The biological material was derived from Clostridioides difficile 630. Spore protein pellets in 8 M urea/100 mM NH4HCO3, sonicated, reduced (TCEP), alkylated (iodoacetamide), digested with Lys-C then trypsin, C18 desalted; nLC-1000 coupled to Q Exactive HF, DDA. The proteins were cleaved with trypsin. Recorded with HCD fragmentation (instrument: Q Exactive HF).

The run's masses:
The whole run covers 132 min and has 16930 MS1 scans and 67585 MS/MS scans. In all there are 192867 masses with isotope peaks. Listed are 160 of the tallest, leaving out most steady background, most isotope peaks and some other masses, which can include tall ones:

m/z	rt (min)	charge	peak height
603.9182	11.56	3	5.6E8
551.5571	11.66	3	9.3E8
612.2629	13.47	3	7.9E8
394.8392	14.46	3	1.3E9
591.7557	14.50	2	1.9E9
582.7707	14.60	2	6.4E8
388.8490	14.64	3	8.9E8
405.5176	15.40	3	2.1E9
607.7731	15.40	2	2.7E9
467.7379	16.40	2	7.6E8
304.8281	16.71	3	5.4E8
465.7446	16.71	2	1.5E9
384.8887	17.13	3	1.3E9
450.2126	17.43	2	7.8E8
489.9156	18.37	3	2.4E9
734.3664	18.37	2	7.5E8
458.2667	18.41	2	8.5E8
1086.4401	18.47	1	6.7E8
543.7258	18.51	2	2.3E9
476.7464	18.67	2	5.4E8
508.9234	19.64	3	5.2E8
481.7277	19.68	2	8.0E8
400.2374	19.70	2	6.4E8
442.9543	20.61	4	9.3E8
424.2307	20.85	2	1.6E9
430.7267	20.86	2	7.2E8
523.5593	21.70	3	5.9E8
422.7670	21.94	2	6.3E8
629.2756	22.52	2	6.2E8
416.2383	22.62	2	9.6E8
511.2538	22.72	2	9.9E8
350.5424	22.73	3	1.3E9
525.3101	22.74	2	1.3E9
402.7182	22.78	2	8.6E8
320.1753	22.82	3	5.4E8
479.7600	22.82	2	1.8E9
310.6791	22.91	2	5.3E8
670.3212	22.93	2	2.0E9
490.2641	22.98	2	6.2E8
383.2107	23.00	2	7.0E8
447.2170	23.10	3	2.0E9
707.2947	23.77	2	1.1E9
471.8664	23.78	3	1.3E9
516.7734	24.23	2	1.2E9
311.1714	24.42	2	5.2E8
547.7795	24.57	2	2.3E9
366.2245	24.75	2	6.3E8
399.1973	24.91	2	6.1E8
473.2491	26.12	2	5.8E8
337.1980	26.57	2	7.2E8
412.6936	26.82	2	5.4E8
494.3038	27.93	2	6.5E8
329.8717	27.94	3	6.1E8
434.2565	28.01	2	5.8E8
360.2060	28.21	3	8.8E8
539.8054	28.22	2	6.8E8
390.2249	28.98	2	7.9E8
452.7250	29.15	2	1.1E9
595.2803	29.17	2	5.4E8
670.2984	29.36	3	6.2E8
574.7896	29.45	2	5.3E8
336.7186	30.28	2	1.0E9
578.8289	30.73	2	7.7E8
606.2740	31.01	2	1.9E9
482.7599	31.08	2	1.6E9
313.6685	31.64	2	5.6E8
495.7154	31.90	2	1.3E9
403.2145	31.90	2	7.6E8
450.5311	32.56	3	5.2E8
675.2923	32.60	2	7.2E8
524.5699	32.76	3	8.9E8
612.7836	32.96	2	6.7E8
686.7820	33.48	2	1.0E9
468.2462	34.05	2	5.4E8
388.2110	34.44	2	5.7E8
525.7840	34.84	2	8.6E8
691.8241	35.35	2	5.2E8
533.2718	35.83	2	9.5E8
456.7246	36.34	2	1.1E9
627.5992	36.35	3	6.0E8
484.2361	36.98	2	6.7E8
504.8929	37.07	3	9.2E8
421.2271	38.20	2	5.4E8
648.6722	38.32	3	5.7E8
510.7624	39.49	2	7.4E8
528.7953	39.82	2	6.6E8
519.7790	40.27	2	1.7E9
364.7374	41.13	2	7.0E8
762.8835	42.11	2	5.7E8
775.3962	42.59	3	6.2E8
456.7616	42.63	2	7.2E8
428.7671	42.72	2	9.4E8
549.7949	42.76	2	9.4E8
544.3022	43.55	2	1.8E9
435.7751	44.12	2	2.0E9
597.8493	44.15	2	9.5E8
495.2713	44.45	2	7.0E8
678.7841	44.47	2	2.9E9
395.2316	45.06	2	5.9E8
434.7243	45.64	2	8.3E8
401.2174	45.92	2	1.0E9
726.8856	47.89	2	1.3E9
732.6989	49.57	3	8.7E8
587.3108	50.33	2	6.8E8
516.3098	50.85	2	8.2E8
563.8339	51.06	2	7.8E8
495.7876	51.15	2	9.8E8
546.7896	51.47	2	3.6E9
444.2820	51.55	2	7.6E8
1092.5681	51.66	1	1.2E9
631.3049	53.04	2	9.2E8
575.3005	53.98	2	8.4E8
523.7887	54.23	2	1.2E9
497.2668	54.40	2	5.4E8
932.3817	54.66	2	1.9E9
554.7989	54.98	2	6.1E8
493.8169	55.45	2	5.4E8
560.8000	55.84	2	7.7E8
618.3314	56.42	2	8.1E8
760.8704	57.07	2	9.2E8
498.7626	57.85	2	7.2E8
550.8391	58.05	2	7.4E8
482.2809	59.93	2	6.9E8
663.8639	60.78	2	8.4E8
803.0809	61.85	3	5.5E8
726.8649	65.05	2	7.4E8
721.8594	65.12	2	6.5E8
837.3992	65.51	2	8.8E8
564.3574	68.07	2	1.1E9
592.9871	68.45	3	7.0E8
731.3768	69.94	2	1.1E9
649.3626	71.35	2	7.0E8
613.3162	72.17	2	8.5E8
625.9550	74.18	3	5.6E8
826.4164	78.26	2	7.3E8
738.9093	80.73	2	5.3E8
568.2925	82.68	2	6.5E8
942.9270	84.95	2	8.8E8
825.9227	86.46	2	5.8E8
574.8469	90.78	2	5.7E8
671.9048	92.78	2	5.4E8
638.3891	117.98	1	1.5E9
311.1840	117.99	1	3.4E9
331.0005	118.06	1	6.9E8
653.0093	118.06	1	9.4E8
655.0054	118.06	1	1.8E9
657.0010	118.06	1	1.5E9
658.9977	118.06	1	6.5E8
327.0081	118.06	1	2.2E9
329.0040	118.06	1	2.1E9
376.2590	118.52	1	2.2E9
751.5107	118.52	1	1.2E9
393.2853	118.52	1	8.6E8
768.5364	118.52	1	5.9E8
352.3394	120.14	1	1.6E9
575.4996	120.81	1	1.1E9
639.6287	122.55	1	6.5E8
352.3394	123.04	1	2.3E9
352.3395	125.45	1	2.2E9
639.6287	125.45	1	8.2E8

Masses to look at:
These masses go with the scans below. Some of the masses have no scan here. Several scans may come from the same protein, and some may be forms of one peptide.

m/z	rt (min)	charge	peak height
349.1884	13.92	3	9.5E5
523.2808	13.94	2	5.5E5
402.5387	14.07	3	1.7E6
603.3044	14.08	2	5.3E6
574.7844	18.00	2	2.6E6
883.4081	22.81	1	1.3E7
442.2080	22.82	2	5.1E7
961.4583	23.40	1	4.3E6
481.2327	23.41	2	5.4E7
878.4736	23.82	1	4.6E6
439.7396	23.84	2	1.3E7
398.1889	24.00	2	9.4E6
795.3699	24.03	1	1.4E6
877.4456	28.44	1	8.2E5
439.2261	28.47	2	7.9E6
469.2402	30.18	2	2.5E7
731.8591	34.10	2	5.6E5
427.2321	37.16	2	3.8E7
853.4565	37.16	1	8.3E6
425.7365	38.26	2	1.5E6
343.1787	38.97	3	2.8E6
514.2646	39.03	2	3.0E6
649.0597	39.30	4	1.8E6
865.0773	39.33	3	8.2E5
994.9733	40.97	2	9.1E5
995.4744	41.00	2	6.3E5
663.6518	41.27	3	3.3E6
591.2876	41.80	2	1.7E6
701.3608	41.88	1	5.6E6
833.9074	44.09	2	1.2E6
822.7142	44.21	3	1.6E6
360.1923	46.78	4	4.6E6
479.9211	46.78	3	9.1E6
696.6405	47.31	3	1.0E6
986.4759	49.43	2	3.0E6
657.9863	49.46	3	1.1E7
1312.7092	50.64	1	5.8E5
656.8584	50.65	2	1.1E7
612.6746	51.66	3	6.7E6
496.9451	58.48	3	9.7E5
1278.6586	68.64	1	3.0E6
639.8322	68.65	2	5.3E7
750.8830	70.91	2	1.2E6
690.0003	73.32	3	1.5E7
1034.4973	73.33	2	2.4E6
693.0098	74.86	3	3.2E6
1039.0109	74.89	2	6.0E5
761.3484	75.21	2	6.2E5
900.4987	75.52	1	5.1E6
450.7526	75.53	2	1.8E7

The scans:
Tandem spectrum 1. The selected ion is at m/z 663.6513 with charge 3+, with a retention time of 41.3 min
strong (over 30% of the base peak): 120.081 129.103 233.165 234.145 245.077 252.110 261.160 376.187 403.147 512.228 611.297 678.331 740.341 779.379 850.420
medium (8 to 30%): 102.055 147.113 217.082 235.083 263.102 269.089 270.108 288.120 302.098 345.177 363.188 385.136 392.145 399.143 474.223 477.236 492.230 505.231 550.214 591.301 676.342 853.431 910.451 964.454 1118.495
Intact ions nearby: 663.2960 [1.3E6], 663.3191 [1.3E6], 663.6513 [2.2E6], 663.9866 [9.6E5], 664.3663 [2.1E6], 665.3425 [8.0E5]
Top hit: NHM[+15.9949]LVEIGNNATSVEESK with an M+1 precursor
Certainty: high, 99%
Peaks accounted for:
102.055: imm(E)
129.103: y1-H2O
147.113: y1
217.082: internal ES
234.145: y2
235.083: b2-NH3
252.110: b2
345.177: y3-H2O
363.188: y3
399.143: b3
474.223: y4-H2O
492.230: y4
512.228: b4
591.301: y5
611.297: b5
676.342: b6-CH4SO
678.331: y6
740.341: b6
779.379: y7
850.420: y8
853.431: b7
910.451: b8
964.454: y9
1118.495: y11-NH3

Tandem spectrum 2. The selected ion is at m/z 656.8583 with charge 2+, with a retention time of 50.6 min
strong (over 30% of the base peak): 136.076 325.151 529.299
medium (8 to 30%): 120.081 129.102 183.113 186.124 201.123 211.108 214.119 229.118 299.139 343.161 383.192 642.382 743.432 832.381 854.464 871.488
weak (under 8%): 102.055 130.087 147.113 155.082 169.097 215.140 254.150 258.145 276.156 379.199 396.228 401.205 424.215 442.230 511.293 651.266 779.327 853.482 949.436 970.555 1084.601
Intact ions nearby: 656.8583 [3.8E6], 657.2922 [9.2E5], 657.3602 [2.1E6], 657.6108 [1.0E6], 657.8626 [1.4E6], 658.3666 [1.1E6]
Top hit: EVNVQTIPGVEK
Certainty: high, 99%
Peaks accounted for:
102.055: a1
129.102: y1-H2O
130.087: y1-NH3
147.113: y1
155.082: internal PG
186.124: internal VN-CO
201.123: a2
211.108: b2-H2O
214.119: internal VN
215.140: internal TI
229.118: b2
254.150: internal PGV
258.145: y2-H2O
276.156: y2
325.151: b3-H2O
343.161: b3
383.192: internal PGVE
424.215: b4-H2O
442.230: b4
511.293: y5-H2O
529.299: y5
642.382: y6
743.432: y7
853.482: y8-H2O
854.464: y8-NH3
871.488: y8
970.555: y9
1084.601: y10

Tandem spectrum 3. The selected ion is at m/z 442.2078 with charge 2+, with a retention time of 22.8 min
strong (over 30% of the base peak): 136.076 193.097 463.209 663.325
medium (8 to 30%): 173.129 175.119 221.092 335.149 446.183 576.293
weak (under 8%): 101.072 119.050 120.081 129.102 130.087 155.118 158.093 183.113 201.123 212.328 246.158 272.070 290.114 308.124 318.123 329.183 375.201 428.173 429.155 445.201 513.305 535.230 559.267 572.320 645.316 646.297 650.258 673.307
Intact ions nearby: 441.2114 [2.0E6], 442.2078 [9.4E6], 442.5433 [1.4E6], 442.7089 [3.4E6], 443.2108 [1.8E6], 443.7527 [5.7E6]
Top hit: GYSIQC[+57.0215]R
Certainty: high, 99%
Peaks accounted for:
101.072: imm(Q)
136.076: imm(Y)
158.093: y1-NH3
173.129: internal SI-CO
175.119: y1
183.113: internal SI-H2O
193.097: a2
201.123: internal SI
221.092: b2
290.114: b3-H2O
308.124: b3
318.123: y2-NH3
329.183: internal SIQ
335.149: y2
445.201: y3-H2O
446.183: y3-NH3
463.209: y3
559.267: y4-NH3
576.293: y4
645.316: y5-H2O
646.297: y5-NH3
663.325: y5

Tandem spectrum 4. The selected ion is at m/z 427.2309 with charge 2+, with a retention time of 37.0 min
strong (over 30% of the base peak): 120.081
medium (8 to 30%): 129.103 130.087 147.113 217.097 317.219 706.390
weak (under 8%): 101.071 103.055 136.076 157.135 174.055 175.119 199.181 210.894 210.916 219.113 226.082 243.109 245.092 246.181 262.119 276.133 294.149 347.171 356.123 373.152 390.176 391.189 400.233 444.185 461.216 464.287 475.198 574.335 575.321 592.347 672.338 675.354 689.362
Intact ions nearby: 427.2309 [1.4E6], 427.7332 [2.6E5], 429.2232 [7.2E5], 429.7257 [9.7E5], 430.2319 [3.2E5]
Top hit: FNQFAVK
Certainty: high, 99%
Peaks accounted for:
101.071: imm(Q)
120.081: imm(F)
129.103: y1-H2O
130.087: y1-NH3
147.113: y1
219.113: internal FA
243.109: internal NQ
245.092: b2-NH3
246.181: y2
262.119: b2
276.133: internal QF
317.219: y3
347.171: internal QFA
373.152: b3-NH3
390.176: b3
461.216: internal NQFA
464.287: y4
575.321: y5-NH3
592.347: y5
689.362: y6-NH3
706.390: y6

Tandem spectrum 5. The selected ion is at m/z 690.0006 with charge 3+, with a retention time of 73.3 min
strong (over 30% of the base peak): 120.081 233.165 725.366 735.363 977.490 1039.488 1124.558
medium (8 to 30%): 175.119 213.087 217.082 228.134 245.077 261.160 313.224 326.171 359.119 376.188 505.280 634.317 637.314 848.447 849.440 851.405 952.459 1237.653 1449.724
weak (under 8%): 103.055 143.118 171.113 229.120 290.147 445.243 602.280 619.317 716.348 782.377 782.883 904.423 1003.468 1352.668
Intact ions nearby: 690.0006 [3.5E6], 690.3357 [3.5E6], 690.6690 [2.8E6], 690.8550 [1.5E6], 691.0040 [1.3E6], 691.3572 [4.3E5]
Top hit: FIDENPDLFEITESKDR
Certainty: high, 99%
Peaks accounted for:
120.081: imm(F)
175.119: y1
213.087: internal PD
217.082: internal ES
229.120: internal ID
233.165: a2
245.077: internal DE
261.160: b2
290.147: y2
326.171: internal PDL
359.119: internal DEN
376.188: b3
602.280: internal PDLFE
634.317: y5
725.366: y12++
735.363: y6
848.447: y7
904.423: y15++
952.459: y16-NH3++
977.490: y8
1124.558: y9
1237.653: y10
1352.668: y11
1449.724: y12
Probably co-isolated: LGGISTDVPMSFR (2+, m/z 690.35): b2 171.113, b3 228.134, y5 637.314, y7 851.405, y9 1039.488

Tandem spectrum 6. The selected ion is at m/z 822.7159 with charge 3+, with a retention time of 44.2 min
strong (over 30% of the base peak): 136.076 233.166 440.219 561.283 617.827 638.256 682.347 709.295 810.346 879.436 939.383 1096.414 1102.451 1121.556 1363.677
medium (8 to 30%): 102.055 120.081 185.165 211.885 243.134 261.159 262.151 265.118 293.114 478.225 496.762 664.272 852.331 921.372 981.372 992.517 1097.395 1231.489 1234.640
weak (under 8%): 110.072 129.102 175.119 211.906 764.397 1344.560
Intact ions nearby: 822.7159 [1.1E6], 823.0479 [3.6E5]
Top hit: IVHREEDLELEYETAC[+57.0215]SESR with an M+1 precursor
Certainty: high, 99%
Peaks accounted for:
102.055: imm(E)
110.072: imm(H)
136.076: imm(Y)
175.119: y1
185.165: a2
243.134: internal LE
262.151: y2
265.118: internal EY-CO
293.114: internal EY
440.219: b7++
478.225: y4
496.762: b8++
561.283: b9++
617.827: b10++
638.256: y5
664.272: y11-NH3++
682.347: b11++
709.295: y6
764.397: b6
810.346: y7
879.436: b7
921.372: y8-H2O
939.383: y8
992.517: b8
1102.451: y9
1121.556: b9
1231.489: y10
1234.640: b10
1344.560: y11
1363.677: b11

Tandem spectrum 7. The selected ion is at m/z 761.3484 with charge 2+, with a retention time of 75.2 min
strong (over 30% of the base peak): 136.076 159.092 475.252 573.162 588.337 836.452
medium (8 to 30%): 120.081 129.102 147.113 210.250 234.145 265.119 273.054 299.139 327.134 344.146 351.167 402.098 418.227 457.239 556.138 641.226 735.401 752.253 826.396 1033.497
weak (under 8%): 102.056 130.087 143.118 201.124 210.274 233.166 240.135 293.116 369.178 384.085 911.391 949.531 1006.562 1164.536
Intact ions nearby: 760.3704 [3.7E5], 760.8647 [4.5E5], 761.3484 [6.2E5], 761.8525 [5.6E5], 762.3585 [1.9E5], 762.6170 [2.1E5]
Top hit: C[+39.9949]EENGITFIGPSSK
Certainty: medium, 75%
Peaks accounted for:
102.056: imm(E)
120.081: imm(F)
129.102: y1-H2O
130.087: y1-NH3
147.113: y1
234.145: y2
273.054: b2
384.085: b3-H2O
402.098: b3
418.227: y4
457.239: y5-H2O
475.252: y5
556.138: b5-NH3
573.162: b5
588.337: y6
735.401: y7
836.452: y8
949.531: y9
1006.562: y10

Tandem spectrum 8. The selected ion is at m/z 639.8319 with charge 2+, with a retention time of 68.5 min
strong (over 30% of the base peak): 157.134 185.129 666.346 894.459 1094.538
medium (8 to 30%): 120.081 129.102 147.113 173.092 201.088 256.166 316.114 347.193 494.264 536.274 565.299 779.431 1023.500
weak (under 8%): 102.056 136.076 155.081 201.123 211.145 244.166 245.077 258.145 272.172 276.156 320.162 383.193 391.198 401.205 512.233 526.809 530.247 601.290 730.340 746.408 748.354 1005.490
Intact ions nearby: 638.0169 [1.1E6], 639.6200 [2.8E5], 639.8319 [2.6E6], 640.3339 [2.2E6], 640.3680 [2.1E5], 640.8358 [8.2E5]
Top hit: ALAEDITAFAEK
Certainty: high, 99%
Peaks accounted for:
102.056: imm(E)
120.081: imm(F)
129.102: y1-H2O
147.113: y1
155.081: internal TA-H2O
157.134: a2
173.092: internal TA
185.129: b2
201.088: internal AE
245.077: internal ED
256.166: b3
258.145: y2-H2O
276.156: y2
316.114: internal AED
320.162: internal TAF
347.193: y3
391.198: internal TAFA
401.205: internal DITA
494.264: y4
565.299: y5
666.346: y6
779.431: y7
894.459: y8
1005.490: y9-H2O
1023.500: y9
1094.538: y10

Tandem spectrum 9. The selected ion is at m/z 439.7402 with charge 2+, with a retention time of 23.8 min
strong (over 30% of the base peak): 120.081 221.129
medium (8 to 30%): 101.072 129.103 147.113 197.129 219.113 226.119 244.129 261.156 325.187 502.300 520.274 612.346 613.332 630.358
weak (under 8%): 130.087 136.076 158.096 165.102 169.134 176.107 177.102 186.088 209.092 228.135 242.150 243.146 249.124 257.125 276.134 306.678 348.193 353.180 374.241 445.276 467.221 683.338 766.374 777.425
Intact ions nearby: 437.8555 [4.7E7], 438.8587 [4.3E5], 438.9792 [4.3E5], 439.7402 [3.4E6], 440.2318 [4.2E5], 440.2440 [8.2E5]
Top hit: TFQGAINK
Certainty: high, 99%
Peaks accounted for:
101.072: imm(Q)
120.081: imm(F)
129.103: y1-H2O
130.087: y1-NH3
147.113: y1
186.088: internal QG
221.129: a2
228.135: internal IN
242.150: internal GAI
243.146: y2-H2O
244.129: y2-NH3
249.124: b2
257.125: internal QGA
261.156: y2
276.134: internal FQ
374.241: y3
445.276: y4
502.300: y5
613.332: y6-NH3
630.358: y6
777.425: y7

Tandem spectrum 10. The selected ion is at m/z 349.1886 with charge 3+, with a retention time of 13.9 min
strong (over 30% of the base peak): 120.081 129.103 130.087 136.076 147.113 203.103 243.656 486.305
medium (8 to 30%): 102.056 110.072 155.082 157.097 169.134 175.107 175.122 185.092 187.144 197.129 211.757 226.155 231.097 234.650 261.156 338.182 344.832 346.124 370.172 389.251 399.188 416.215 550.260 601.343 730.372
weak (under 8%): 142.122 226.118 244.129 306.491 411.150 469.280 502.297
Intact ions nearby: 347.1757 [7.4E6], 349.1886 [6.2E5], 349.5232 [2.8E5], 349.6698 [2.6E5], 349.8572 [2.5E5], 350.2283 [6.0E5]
Top hit: ITTEDPKNK
Certainty: high, 99%
Peaks accounted for:
102.056: imm(E)
129.103: y1-H2O
130.087: y1-NH3
147.113: y1
187.144: a2
197.129: b2-H2O
243.656: y4++
244.129: y2-NH3
261.156: y2
346.124: internal TED
389.251: y3
416.215: y7++
469.280: y4-NH3
486.305: y4
730.372: y6

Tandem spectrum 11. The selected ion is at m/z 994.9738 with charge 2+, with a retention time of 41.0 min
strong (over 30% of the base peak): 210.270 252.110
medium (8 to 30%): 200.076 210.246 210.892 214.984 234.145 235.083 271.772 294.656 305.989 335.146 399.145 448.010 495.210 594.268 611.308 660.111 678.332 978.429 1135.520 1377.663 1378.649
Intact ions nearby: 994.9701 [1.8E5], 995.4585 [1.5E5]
Top hit: NHM[+15.9949]LVEIGNNATSVEESK with an M+1 precursor
Certainty: fairly high, 90%
Peaks accounted for:
234.145: y2
235.083: b2-NH3
252.110: b2
335.146: b3-CH4SO
399.145: b3
594.268: b5-NH3
678.332: y6
1135.520: y11
1377.663: y13

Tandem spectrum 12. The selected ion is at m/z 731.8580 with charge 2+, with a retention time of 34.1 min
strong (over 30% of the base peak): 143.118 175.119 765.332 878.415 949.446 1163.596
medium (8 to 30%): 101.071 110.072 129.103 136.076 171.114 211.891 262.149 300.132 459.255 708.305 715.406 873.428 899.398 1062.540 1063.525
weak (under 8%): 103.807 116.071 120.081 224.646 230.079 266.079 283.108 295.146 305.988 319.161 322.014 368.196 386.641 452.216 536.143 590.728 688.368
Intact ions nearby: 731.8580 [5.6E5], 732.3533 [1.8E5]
Top hit: NGQTLALGC[+57.0215]GQTSR
Certainty: high, 99%
Peaks accounted for:
101.071: imm(Q)
143.118: internal LG-CO
171.114: internal LG
175.119: y1
262.149: y2
283.108: b3-NH3
300.132: b3
708.305: y6
765.332: y7
878.415: y8
949.446: y9
1062.540: y10
1163.596: y11

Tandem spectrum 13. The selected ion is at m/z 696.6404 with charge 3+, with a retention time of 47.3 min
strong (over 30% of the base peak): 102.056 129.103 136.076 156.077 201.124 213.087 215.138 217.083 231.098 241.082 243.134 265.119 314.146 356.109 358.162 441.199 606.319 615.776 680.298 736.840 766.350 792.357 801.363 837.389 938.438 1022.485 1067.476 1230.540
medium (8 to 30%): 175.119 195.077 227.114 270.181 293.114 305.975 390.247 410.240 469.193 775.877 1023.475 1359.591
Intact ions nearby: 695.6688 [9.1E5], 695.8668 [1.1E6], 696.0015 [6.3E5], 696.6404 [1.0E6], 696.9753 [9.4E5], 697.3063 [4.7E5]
Top hit: EEDLELEYETAC[+57.0215]SESRK
Certainty: high, 99%
Peaks accounted for:
102.056: a1
129.103: y1-H2O
136.076: imm(Y)
215.138: internal LE-CO
217.083: internal SE
231.098: a2
241.082: b2-H2O
243.134: internal LE
265.119: internal EY-CO
293.114: internal EY
356.109: b3-H2O
358.162: internal EDL
390.247: y3
469.193: b4-H2O
606.319: y5
615.776: y10++
680.298: y11++
736.840: y12++
766.350: y6
792.357: y13-H2O++
801.363: y13++
837.389: y7
938.438: y8
1067.476: y9
1230.540: y10
1359.591: y11

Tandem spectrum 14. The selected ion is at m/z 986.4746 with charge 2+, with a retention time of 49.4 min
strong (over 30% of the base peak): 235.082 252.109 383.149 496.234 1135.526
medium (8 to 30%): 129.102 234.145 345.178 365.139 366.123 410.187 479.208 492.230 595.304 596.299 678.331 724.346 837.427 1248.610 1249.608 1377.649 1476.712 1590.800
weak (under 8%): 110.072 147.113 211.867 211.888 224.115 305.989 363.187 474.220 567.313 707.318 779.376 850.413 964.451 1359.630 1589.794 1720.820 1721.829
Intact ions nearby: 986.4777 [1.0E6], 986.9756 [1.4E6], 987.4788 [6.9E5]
Top hit: NHMLVEIGNNATSVEESK
Certainty: high, 99%
Peaks accounted for:
110.072: imm(H)
129.102: y1-H2O
147.113: y1
224.115: a2
234.145: y2
235.082: b2-NH3
252.109: b2
345.178: y3-H2O
363.187: y3
365.139: b3-H2O
366.123: b3-NH3
383.149: b3
474.220: y4-H2O
479.208: b4-NH3
492.230: y4
496.234: b4
595.304: b5
678.331: y6
707.318: b6-NH3
724.346: b6
779.376: y7
837.427: b7
850.413: y8
964.451: y9
1135.526: y11
1248.610: y12
1249.608: y12 M+1
1359.630: y13-H2O
1377.649: y13
1476.712: y14
1589.794: y15
1590.800: y15 M+1

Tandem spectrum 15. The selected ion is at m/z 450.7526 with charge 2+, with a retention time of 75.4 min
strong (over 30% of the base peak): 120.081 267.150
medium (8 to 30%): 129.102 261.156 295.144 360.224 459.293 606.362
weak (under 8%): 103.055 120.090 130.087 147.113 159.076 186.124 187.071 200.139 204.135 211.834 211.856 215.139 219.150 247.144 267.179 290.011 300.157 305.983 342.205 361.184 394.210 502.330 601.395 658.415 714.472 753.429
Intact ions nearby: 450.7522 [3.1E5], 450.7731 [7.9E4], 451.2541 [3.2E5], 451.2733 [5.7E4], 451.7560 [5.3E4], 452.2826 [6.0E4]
Top hit: FFFVVGGK
Certainty: high, 99%
Peaks accounted for:
120.081: imm(F)
129.102: y1-H2O
130.087: y1-NH3
147.113: y1
186.124: y2-H2O
204.135: y2
219.150: internal FV-CO
247.144: internal FV
261.156: y3
267.150: a2
295.144: b2
360.224: y4
394.210: internal FFV
459.293: y5
606.362: y6
753.429: y7

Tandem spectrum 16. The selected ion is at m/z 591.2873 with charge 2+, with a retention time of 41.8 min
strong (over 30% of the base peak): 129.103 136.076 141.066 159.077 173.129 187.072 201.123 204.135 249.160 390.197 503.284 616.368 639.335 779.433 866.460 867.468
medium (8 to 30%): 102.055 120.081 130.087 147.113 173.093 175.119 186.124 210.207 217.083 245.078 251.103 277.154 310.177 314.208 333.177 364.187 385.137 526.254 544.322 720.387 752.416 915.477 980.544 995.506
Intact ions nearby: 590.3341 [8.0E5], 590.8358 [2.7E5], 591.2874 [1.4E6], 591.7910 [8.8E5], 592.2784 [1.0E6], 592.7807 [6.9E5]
Top hit: ADESYLIGEGK
Certainty: high, 99%
Peaks accounted for:
102.055: imm(E)
129.103: y1-H2O
130.087: y1-NH3
136.076: imm(Y)
147.113: y1
159.077: a2
186.124: y2-H2O
187.072: b2
204.135: y2
217.083: internal ES
245.078: internal DE
249.160: internal YL-CO
251.103: internal SY
277.154: internal YL
333.177: y3
364.187: internal SYL
385.137: b4-H2O
390.197: y4
503.284: y5
616.368: y6
779.433: y7
866.460: y8
867.468: y8 M+1
995.506: y9

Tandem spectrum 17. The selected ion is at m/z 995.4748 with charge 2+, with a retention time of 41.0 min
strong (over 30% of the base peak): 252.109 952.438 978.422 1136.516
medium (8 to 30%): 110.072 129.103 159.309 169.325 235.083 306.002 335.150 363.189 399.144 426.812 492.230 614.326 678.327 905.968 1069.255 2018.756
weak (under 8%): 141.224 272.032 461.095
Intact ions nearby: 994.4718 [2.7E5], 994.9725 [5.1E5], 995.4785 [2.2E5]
Top hit: NHM[+15.9949]LVEIGNNATSVEESK with an M+2 precursor
Certainty: medium, 65%
Lower-ranked matches: NHM[+15.9949]LVEIGNN[+0.9840]ATSVEESK with an M+1 precursor, very low, 10%; NHM[+15.9949]LVEIGN[+0.9840]NATSVEESK with an M+1 precursor, very low, 10%
Peaks accounted for, taking the likeliest candidate:
110.072: imm(H)
129.103: y1-H2O
235.083: b2-NH3
252.109: b2
363.189: y3
399.144: b3
492.230: y4
678.327: y6

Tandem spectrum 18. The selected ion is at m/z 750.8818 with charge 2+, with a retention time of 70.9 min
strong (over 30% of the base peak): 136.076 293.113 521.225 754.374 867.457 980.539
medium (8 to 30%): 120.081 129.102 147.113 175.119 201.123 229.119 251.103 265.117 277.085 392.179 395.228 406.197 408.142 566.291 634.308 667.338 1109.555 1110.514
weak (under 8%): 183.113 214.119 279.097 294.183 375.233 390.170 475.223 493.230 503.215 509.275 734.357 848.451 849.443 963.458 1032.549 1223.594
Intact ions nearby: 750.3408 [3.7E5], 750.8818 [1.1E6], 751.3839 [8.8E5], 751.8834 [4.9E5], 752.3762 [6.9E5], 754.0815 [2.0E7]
Top hit: LDYEIISTGNTFK
Certainty: high, 99%
Peaks accounted for:
120.081: imm(F)
129.102: y1-H2O
136.076: imm(Y)
147.113: y1
201.123: a2
229.119: b2
251.103: internal DY-CO
265.117: internal YE-CO
279.097: internal DY
293.113: internal YE
294.183: y2
392.179: b3
395.228: y3
406.197: internal YEI
408.142: internal DYE
493.230: a4
503.215: b4-H2O
509.275: y4
521.225: b4
566.291: y5
634.308: b5
667.338: y6
754.374: y7
849.443: y8-H2O
867.457: y8
980.539: y9

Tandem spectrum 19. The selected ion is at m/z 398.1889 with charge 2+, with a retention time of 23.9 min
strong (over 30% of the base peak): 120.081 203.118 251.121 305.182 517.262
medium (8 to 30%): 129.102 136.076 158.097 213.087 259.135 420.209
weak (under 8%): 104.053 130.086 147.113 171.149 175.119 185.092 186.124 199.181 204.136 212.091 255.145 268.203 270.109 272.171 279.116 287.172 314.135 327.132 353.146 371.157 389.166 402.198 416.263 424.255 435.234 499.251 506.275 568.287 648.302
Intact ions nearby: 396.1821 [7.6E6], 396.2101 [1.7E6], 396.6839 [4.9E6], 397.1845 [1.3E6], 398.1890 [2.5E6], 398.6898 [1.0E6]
Top hit: FMPDTGK
Certainty: high, 99%
Peaks accounted for:
104.053: imm(M)
120.081: imm(F)
129.102: y1-H2O
130.086: y1-NH3
147.113: y1
185.092: internal PD-CO
186.124: y2-H2O
204.136: y2
213.087: internal PD
251.121: a2
259.135: y5++
279.116: b2
287.172: y3-H2O
305.182: y3
314.135: internal PDT
371.157: internal PDTG
402.198: y4-H2O
420.209: y4
499.251: y5-H2O
517.262: y5
648.302: y6

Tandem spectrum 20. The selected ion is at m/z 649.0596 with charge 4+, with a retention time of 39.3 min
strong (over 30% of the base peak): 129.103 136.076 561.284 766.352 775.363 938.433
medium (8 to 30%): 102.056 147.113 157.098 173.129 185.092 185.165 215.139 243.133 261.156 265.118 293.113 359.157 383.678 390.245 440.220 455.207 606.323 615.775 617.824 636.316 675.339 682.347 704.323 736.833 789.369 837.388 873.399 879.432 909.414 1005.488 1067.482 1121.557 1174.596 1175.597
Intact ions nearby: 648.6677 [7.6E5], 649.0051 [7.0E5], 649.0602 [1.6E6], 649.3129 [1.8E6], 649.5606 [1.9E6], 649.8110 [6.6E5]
Compared with scan 13, this peptide measures about 505.31 Da heavier. Shared peaks include that scan's y3, y5, y6, y7, y8, y9, y10++ and y12++.
Top hit: IVHREEDLELEYETAC[+57.0215]SESRK
Certainty: high, 99%
Peaks accounted for:
102.056: imm(E)
129.103: y1-H2O
136.076: imm(Y)
147.113: y1
185.165: a2
215.139: internal LE-CO
243.133: internal LE
265.118: internal EY-CO
293.113: internal EY
383.678: y6++
390.245: y3
440.220: b7++
561.284: b9++
606.323: y5
615.775: y10++
617.824: b10++
682.347: b11++
736.833: y12++
766.352: y6
837.388: y7
879.432: b7
938.433: y8
1067.482: y9
1121.557: b9

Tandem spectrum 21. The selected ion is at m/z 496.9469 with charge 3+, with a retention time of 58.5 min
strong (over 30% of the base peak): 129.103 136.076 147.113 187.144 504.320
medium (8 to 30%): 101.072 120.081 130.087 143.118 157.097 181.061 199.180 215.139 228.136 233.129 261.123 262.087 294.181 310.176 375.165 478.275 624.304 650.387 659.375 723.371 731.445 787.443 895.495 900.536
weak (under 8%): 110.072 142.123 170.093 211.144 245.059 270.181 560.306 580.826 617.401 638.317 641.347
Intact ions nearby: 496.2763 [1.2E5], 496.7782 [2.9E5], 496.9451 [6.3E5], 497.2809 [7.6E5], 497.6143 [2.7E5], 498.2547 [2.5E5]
Top hit: TLNPYIHGGILYK
Certainty: high, 99%
Peaks accounted for:
110.072: imm(H)
129.103: y1-H2O
130.087: y1-NH3
136.076: imm(Y)
147.113: y1
187.144: a2
215.139: b2
228.136: internal LN
233.129: internal PY-CO
261.123: internal PY
310.176: y2
375.165: internal NPY
580.826: y10++
650.387: y6
787.443: y7
900.536: y8

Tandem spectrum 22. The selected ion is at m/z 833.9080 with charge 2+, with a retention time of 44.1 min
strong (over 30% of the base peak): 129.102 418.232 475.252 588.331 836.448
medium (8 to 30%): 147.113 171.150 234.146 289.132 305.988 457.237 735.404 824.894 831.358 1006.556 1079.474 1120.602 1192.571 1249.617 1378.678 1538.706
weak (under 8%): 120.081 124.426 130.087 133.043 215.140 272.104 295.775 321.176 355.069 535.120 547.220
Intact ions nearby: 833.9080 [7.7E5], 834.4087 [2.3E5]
Top hit: KC[+57.0215]EENGITFIGPSSK
Certainty: high, 99%
Peaks accounted for:
120.081: imm(F)
129.102: y1-H2O
130.087: y1-NH3
133.043: imm(C(cam))
147.113: y1
215.140: internal IT
234.146: y2
272.104: b2-NH3
289.132: b2
321.176: y3
418.232: y4
457.237: y5-H2O
475.252: y5
547.220: b4
588.331: y6
735.404: y7
824.894: precursor-H2O++
831.358: b7
836.448: y8
1006.556: y10
1079.474: b9
1120.602: y11
1192.571: b10
1378.678: y13
1538.706: y14

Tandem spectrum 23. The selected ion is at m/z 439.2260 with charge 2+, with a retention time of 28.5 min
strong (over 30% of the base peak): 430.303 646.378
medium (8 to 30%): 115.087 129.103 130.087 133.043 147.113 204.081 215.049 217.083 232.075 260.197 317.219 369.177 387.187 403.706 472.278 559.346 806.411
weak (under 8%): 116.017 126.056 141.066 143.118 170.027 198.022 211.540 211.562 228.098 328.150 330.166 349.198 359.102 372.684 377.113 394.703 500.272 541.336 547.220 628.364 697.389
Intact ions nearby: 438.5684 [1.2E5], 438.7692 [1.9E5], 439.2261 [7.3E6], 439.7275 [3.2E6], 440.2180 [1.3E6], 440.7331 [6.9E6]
Top hit: AC[+57.0215]SELGIK
Certainty: high, 99%
Peaks accounted for:
129.103: y1-H2O
130.087: y1-NH3
133.043: imm(C(cam))
147.113: y1
204.081: a2
217.083: internal SE
232.075: b2
260.197: y2
317.219: y3
330.166: internal SEL
359.102: internal C[+57.0215]SE-H2O
377.113: internal C[+57.0215]SE
387.187: internal SELG
394.703: y7-H2O++
403.706: y7++
430.303: y4
541.336: y5-H2O
559.346: y5
628.364: y6-H2O
646.378: y6
806.411: y7

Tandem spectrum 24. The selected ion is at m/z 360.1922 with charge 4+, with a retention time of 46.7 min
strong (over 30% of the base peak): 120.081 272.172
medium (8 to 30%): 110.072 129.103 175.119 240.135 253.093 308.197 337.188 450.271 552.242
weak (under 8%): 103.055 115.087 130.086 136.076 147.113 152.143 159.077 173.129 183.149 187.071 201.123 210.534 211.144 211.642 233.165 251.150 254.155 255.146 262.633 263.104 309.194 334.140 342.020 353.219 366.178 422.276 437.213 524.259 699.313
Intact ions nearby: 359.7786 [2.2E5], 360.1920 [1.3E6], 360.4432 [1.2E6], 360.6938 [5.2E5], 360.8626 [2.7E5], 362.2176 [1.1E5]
Top hit: EKPLFDALHDPR
Certainty: fairly high, 90%
Peaks accounted for:
110.072: imm(H)
120.081: imm(F)
159.077: internal DA-CO
175.119: y1
183.149: internal PL-CO
187.071: internal DA
211.144: internal PL
240.135: b2-H2O
251.150: internal LH
253.093: internal HD
255.146: y2-NH3
262.633: y4++
263.104: internal FD
272.172: y2
334.140: internal FDA
337.188: b3-H2O
366.178: internal LHD
437.213: internal DALH
450.271: b4-H2O
524.259: y4

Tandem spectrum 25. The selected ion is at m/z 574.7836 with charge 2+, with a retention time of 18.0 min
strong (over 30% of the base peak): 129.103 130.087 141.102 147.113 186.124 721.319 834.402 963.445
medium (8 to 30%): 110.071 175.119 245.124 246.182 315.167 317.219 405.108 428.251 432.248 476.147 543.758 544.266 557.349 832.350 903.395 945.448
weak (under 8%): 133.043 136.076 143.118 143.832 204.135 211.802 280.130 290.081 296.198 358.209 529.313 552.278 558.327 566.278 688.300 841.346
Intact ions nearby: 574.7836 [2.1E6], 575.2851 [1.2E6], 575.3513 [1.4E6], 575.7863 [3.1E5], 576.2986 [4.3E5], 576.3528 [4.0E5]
Top hit: K[+57.0215]EIC[+57.0215]EDAVK
Certainty: low, 45%
Lower-ranked matches: [+57.0215]-KEIC[+57.0215]EDAVK, low, 45%
Peaks accounted for, taking the likeliest candidate:
129.103: y1-H2O
130.087: y1-NH3
133.043: imm(C(cam))
147.113: y1
246.182: y2
290.081: internal C[+57.0215]E
315.167: b2
317.219: y3
405.108: internal C[+57.0215]ED
428.251: b3
432.248: y4
476.147: internal C[+57.0215]EDA
544.266: y5-NH3
566.278: precursor-NH3++
721.319: y6
832.350: b6
834.402: y7
903.395: b7
963.445: y8

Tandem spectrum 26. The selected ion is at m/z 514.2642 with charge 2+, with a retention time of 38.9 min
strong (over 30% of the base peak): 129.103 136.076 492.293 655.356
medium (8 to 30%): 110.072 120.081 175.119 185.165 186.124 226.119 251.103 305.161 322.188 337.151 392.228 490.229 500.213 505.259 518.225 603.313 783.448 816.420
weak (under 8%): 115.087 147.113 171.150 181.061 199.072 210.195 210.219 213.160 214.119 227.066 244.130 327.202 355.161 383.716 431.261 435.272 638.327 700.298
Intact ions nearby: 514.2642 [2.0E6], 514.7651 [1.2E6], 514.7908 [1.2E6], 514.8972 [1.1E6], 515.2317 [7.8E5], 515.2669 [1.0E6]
Top hit: EDKYGLFR
Certainty: high, 99%
Peaks accounted for:
120.081: imm(F)
136.076: imm(Y)
175.119: y1
227.066: b2-H2O
244.130: internal DK
305.161: y2-NH3
322.188: y2
355.161: b3-H2O
383.716: y6-NH3++
392.228: y6++
435.272: y3
492.293: y4
505.259: precursor-H2O++
518.225: b4-H2O
638.327: y5-NH3
655.356: y5
783.448: y6

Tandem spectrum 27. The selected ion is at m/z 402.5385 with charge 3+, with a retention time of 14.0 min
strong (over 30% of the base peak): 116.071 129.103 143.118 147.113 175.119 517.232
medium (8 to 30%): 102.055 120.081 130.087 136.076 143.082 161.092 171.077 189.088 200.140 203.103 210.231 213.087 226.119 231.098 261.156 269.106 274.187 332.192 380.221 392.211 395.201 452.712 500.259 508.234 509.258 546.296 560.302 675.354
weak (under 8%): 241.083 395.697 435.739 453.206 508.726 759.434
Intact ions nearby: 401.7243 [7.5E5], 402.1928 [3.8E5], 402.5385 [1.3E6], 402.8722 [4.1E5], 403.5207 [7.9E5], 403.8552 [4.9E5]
Top hit: STEEAKEVANK
Certainty: high, 99%
Peaks accounted for:
102.055: imm(E)
129.103: y1-H2O
130.087: y1-NH3
147.113: y1
161.092: a2
171.077: b2-H2O
189.088: b2
261.156: y2
332.192: y3
380.221: y7++
435.739: y8-H2O++
500.259: y9-H2O++
509.258: y9++
560.302: y5
759.434: y7

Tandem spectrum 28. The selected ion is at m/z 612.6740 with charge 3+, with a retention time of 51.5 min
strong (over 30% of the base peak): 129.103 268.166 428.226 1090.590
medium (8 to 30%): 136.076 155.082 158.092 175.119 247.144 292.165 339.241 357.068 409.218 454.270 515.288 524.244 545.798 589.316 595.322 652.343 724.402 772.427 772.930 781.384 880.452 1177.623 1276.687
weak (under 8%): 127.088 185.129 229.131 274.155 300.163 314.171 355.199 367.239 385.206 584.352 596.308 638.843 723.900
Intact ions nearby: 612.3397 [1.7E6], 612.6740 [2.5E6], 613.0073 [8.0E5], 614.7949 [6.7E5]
Top hit: KYPGLVSPIVEKDYAR with an M+1 precursor
Certainty: high, 99%
Peaks accounted for:
127.088: internal PG-CO
136.076: imm(Y)
155.082: internal PG
158.092: y1-NH3
175.119: y1
229.131: y2-NH3
268.166: internal PGL
274.155: b2-H2O
292.165: b2
409.218: y3
428.226: b4-H2O
454.270: internal PGLVS
515.288: y14+++
524.244: y4
545.798: y9++
589.316: y10++
638.843: y11++
652.343: y5
723.900: y13++
724.402: y13++ M+1
772.427: y14++
772.930: y14++ M+1
781.384: y6
880.452: y7
1090.590: y9
1177.623: y10
1276.687: y11

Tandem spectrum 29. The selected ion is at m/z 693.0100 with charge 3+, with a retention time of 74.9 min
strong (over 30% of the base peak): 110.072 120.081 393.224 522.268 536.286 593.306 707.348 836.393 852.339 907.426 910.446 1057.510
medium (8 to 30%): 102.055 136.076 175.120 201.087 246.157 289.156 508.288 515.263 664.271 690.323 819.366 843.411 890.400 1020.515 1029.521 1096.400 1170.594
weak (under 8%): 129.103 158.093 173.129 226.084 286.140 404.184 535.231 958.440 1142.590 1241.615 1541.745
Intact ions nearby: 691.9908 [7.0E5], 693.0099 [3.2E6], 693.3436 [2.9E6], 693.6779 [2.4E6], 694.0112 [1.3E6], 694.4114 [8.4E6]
Top hit: VDAIHPGYGFLAENAEFAR
Certainty: high, 99%
Peaks accounted for:
102.055: imm(E)
110.072: imm(H)
120.081: imm(F)
136.076: imm(Y)
158.093: y1-NH3
175.120: y1
201.087: internal AE
246.157: y2
286.140: b3
393.224: y3
508.288: a5
522.268: y4
536.286: b5
593.306: y5
690.323: y6-NH3
707.348: y6
819.366: y7-NH3
836.393: y7
890.400: y8-NH3
907.426: y8
910.446: b9
1020.515: y9
1029.521: a10
1057.510: b10
1170.594: b11
1541.745: y14

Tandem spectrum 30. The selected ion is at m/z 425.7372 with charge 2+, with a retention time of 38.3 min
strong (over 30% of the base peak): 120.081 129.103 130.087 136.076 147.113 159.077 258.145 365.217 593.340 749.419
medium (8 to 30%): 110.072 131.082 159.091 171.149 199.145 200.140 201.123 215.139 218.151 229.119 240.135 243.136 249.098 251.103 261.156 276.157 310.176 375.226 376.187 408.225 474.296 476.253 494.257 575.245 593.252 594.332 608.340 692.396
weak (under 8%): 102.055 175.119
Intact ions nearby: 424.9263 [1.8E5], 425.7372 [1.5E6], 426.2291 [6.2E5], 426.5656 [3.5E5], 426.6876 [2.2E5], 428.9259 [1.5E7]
Top hit: TGVVEFAK
Certainty: high, 99%
Peaks accounted for:
102.055: imm(E)
120.081: imm(F)
129.103: y1-H2O
130.087: y1-NH3
131.082: a2
147.113: y1
159.077: b2
171.149: internal VV-CO
199.145: internal VV
200.140: y2-H2O
201.123: y2-NH3
218.151: y2
229.119: internal VE
240.135: b3-H2O
258.145: b3
365.217: y3
376.187: internal VEF
476.253: y4-H2O
494.257: y4
692.396: y6
749.419: y7

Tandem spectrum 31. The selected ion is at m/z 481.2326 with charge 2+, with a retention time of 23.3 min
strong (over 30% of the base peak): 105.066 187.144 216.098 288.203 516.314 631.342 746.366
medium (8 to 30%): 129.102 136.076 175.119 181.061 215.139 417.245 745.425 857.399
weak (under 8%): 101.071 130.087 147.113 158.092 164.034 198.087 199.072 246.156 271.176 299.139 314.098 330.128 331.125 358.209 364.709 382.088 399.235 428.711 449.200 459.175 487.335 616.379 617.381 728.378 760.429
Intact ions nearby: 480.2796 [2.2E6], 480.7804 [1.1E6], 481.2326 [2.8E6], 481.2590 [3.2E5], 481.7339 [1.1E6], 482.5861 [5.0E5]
Top hit: SQDDVEIR
Certainty: high, 99%
Peaks accounted for:
101.071: imm(Q)
158.092: y1-NH3
175.119: y1
198.087: b2-H2O
199.072: b2-NH3
216.098: b2
271.176: y2-NH3
288.203: y2
314.098: b3-NH3
330.128: internal DDV
331.125: b3
399.235: y3-H2O
417.245: y3
428.711: y7-H2O++
459.175: internal DDVE
516.314: y4
631.342: y5
746.366: y6
857.399: y7-NH3

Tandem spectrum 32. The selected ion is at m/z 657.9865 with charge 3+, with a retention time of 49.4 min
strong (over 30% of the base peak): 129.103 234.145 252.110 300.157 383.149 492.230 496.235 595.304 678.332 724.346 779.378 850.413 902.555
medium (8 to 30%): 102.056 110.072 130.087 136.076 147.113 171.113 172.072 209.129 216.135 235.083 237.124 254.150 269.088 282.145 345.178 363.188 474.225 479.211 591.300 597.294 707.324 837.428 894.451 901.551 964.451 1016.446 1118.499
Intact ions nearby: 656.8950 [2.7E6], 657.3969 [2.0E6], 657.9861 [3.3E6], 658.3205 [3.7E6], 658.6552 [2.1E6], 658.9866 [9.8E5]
Same neutral mass as scan 14, at another charge and at about the same time. Shared peaks include scan 14's y1, y2, y3, y4, y6, y7, y8 and y9.
Top hit: NHMLVEIGNNATSVEESK
Certainty: high, 99%
Peaks accounted for:
102.056: imm(E)
110.072: imm(H)
129.103: y1-H2O
130.087: y1-NH3
147.113: y1
171.113: internal IG
172.072: internal GN
216.135: y2-H2O
234.145: y2
235.083: b2-NH3
252.110: b2
282.145: internal EIG-H2O
300.157: internal EIG
345.178: y3-H2O
363.188: y3
383.149: b3
474.225: y4-H2O
479.211: b4-NH3
492.230: y4
496.235: b4
591.300: y5
595.304: b5
597.294: b11++
678.332: y6
707.324: b6-NH3
724.346: b6
779.378: y7
837.428: b7
850.413: y8
894.451: b8
964.451: y9
1118.499: y11-NH3

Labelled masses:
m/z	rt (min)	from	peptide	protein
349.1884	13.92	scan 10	ITTEDPKNK	pycA
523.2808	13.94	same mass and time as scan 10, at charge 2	ITTEDPKNK	pycA
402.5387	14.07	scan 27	STEEAKEVANK	pycA
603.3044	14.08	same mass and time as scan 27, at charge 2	STEEAKEVANK	pycA
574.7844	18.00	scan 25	K[+57.0215]EIC[+57.0215]EDAVK (site uncertain)	pycA
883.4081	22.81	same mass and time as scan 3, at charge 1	GYSIQC[+57.0215]R	pycA
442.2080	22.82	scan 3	GYSIQC[+57.0215]R	pycA
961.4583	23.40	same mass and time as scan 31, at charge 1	SQDDVEIR	pycA
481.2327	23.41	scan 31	SQDDVEIR	pycA
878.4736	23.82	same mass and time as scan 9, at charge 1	TFQGAINK	pycA
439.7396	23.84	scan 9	TFQGAINK	pycA
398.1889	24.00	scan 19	FMPDTGK	pycA
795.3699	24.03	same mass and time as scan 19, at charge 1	FMPDTGK	pycA
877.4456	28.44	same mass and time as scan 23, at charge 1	AC[+57.0215]SELGIK	pycA
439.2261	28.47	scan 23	AC[+57.0215]SELGIK	pycA
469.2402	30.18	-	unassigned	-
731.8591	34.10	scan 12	NGQTLALGC[+57.0215]GQTSR	purH
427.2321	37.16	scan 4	FNQFAVK	spoIIP
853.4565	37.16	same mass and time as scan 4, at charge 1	FNQFAVK	spoIIP
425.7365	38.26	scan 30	TGVVEFAK	purH
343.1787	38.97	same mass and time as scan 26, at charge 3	EDKYGLFR	pycA
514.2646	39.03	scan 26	EDKYGLFR	pycA
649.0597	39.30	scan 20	IVHREEDLELEYETAC[+57.0215]SESRK	pycA
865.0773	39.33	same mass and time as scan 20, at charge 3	IVHREEDLELEYETAC[+57.0215]SESRK	pycA
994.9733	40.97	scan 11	NHM[+15.9949]LVEIGNNATSVEESK with an M+1 precursor	spoIIP
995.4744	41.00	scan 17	NHM[+15.9949]LVEIGNNATSVEESK with an M+2 precursor (uncertain)	spoIIP
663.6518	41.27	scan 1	NHM[+15.9949]LVEIGNNATSVEESK with an M+1 precursor	spoIIP
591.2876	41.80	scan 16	ADESYLIGEGK	pycA
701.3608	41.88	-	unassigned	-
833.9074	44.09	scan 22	KC[+57.0215]EENGITFIGPSSK	pycA
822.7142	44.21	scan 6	IVHREEDLELEYETAC[+57.0215]SESR with an M+1 precursor	pycA
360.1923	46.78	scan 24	EKPLFDALHDPR	pycA
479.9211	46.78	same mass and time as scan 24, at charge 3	EKPLFDALHDPR	pycA
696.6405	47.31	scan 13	EEDLELEYETAC[+57.0215]SESRK	pycA
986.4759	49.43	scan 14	NHMLVEIGNNATSVEESK	spoIIP
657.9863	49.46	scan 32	NHMLVEIGNNATSVEESK	spoIIP
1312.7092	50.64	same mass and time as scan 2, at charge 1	EVNVQTIPGVEK	pycA
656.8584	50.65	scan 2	EVNVQTIPGVEK	pycA
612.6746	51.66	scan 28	KYPGLVSPIVEKDYAR with an M+1 precursor	spoIIP
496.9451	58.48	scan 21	TLNPYIHGGILYK	purH
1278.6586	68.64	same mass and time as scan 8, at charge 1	ALAEDITAFAEK	spoIIP
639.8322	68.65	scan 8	ALAEDITAFAEK	spoIIP
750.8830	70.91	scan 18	LDYEIISTGNTFK	purH
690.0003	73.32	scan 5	FIDENPDLFEITESKDR	pycA
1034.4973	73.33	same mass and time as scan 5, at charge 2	FIDENPDLFEITESKDR	pycA
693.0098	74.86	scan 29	VDAIHPGYGFLAENAEFAR	pycA
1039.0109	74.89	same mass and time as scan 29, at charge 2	VDAIHPGYGFLAENAEFAR	pycA
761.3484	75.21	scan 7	C[+39.9949]EENGITFIGPSSK (uncertain)	pycA, if the peptide is right
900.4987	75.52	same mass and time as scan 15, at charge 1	FFFVVGGK	spoIIP
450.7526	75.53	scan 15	FFFVVGGK	spoIIP

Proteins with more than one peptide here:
- Scans 1, 4, 8, 11, 14, 15, 17, 28 and 32: 5 peptides of Stage II sporulation protein P (spoIIP, Q182F7). These scans cover residues 253-260 and 269-321 of its 339 residues.
- Scans 2, 3, 5, 6, 9, 10, 13, 16, 19, 20, 22, 23, 24, 25, 26, 27, 29 and 31: 18 peptides of Pyruvate carboxylase (pycA, Q18CA4). These scans cover residues 23-30, 38-45, 48-58, 79-112, 129-140, 144-154, 174-194, 257-265, 334-364, 406-413, 451-467 and 487-498 of its 1143 residues. Scan 7 may belong here too.
- Scans 12, 18, 21 and 30: 4 peptides of Bifunctional purine biosynthesis protein PurH (purH, Q18CW0). These scans cover residues 13-20, 25-37, 65-77 and 420-433 of its 510 residues.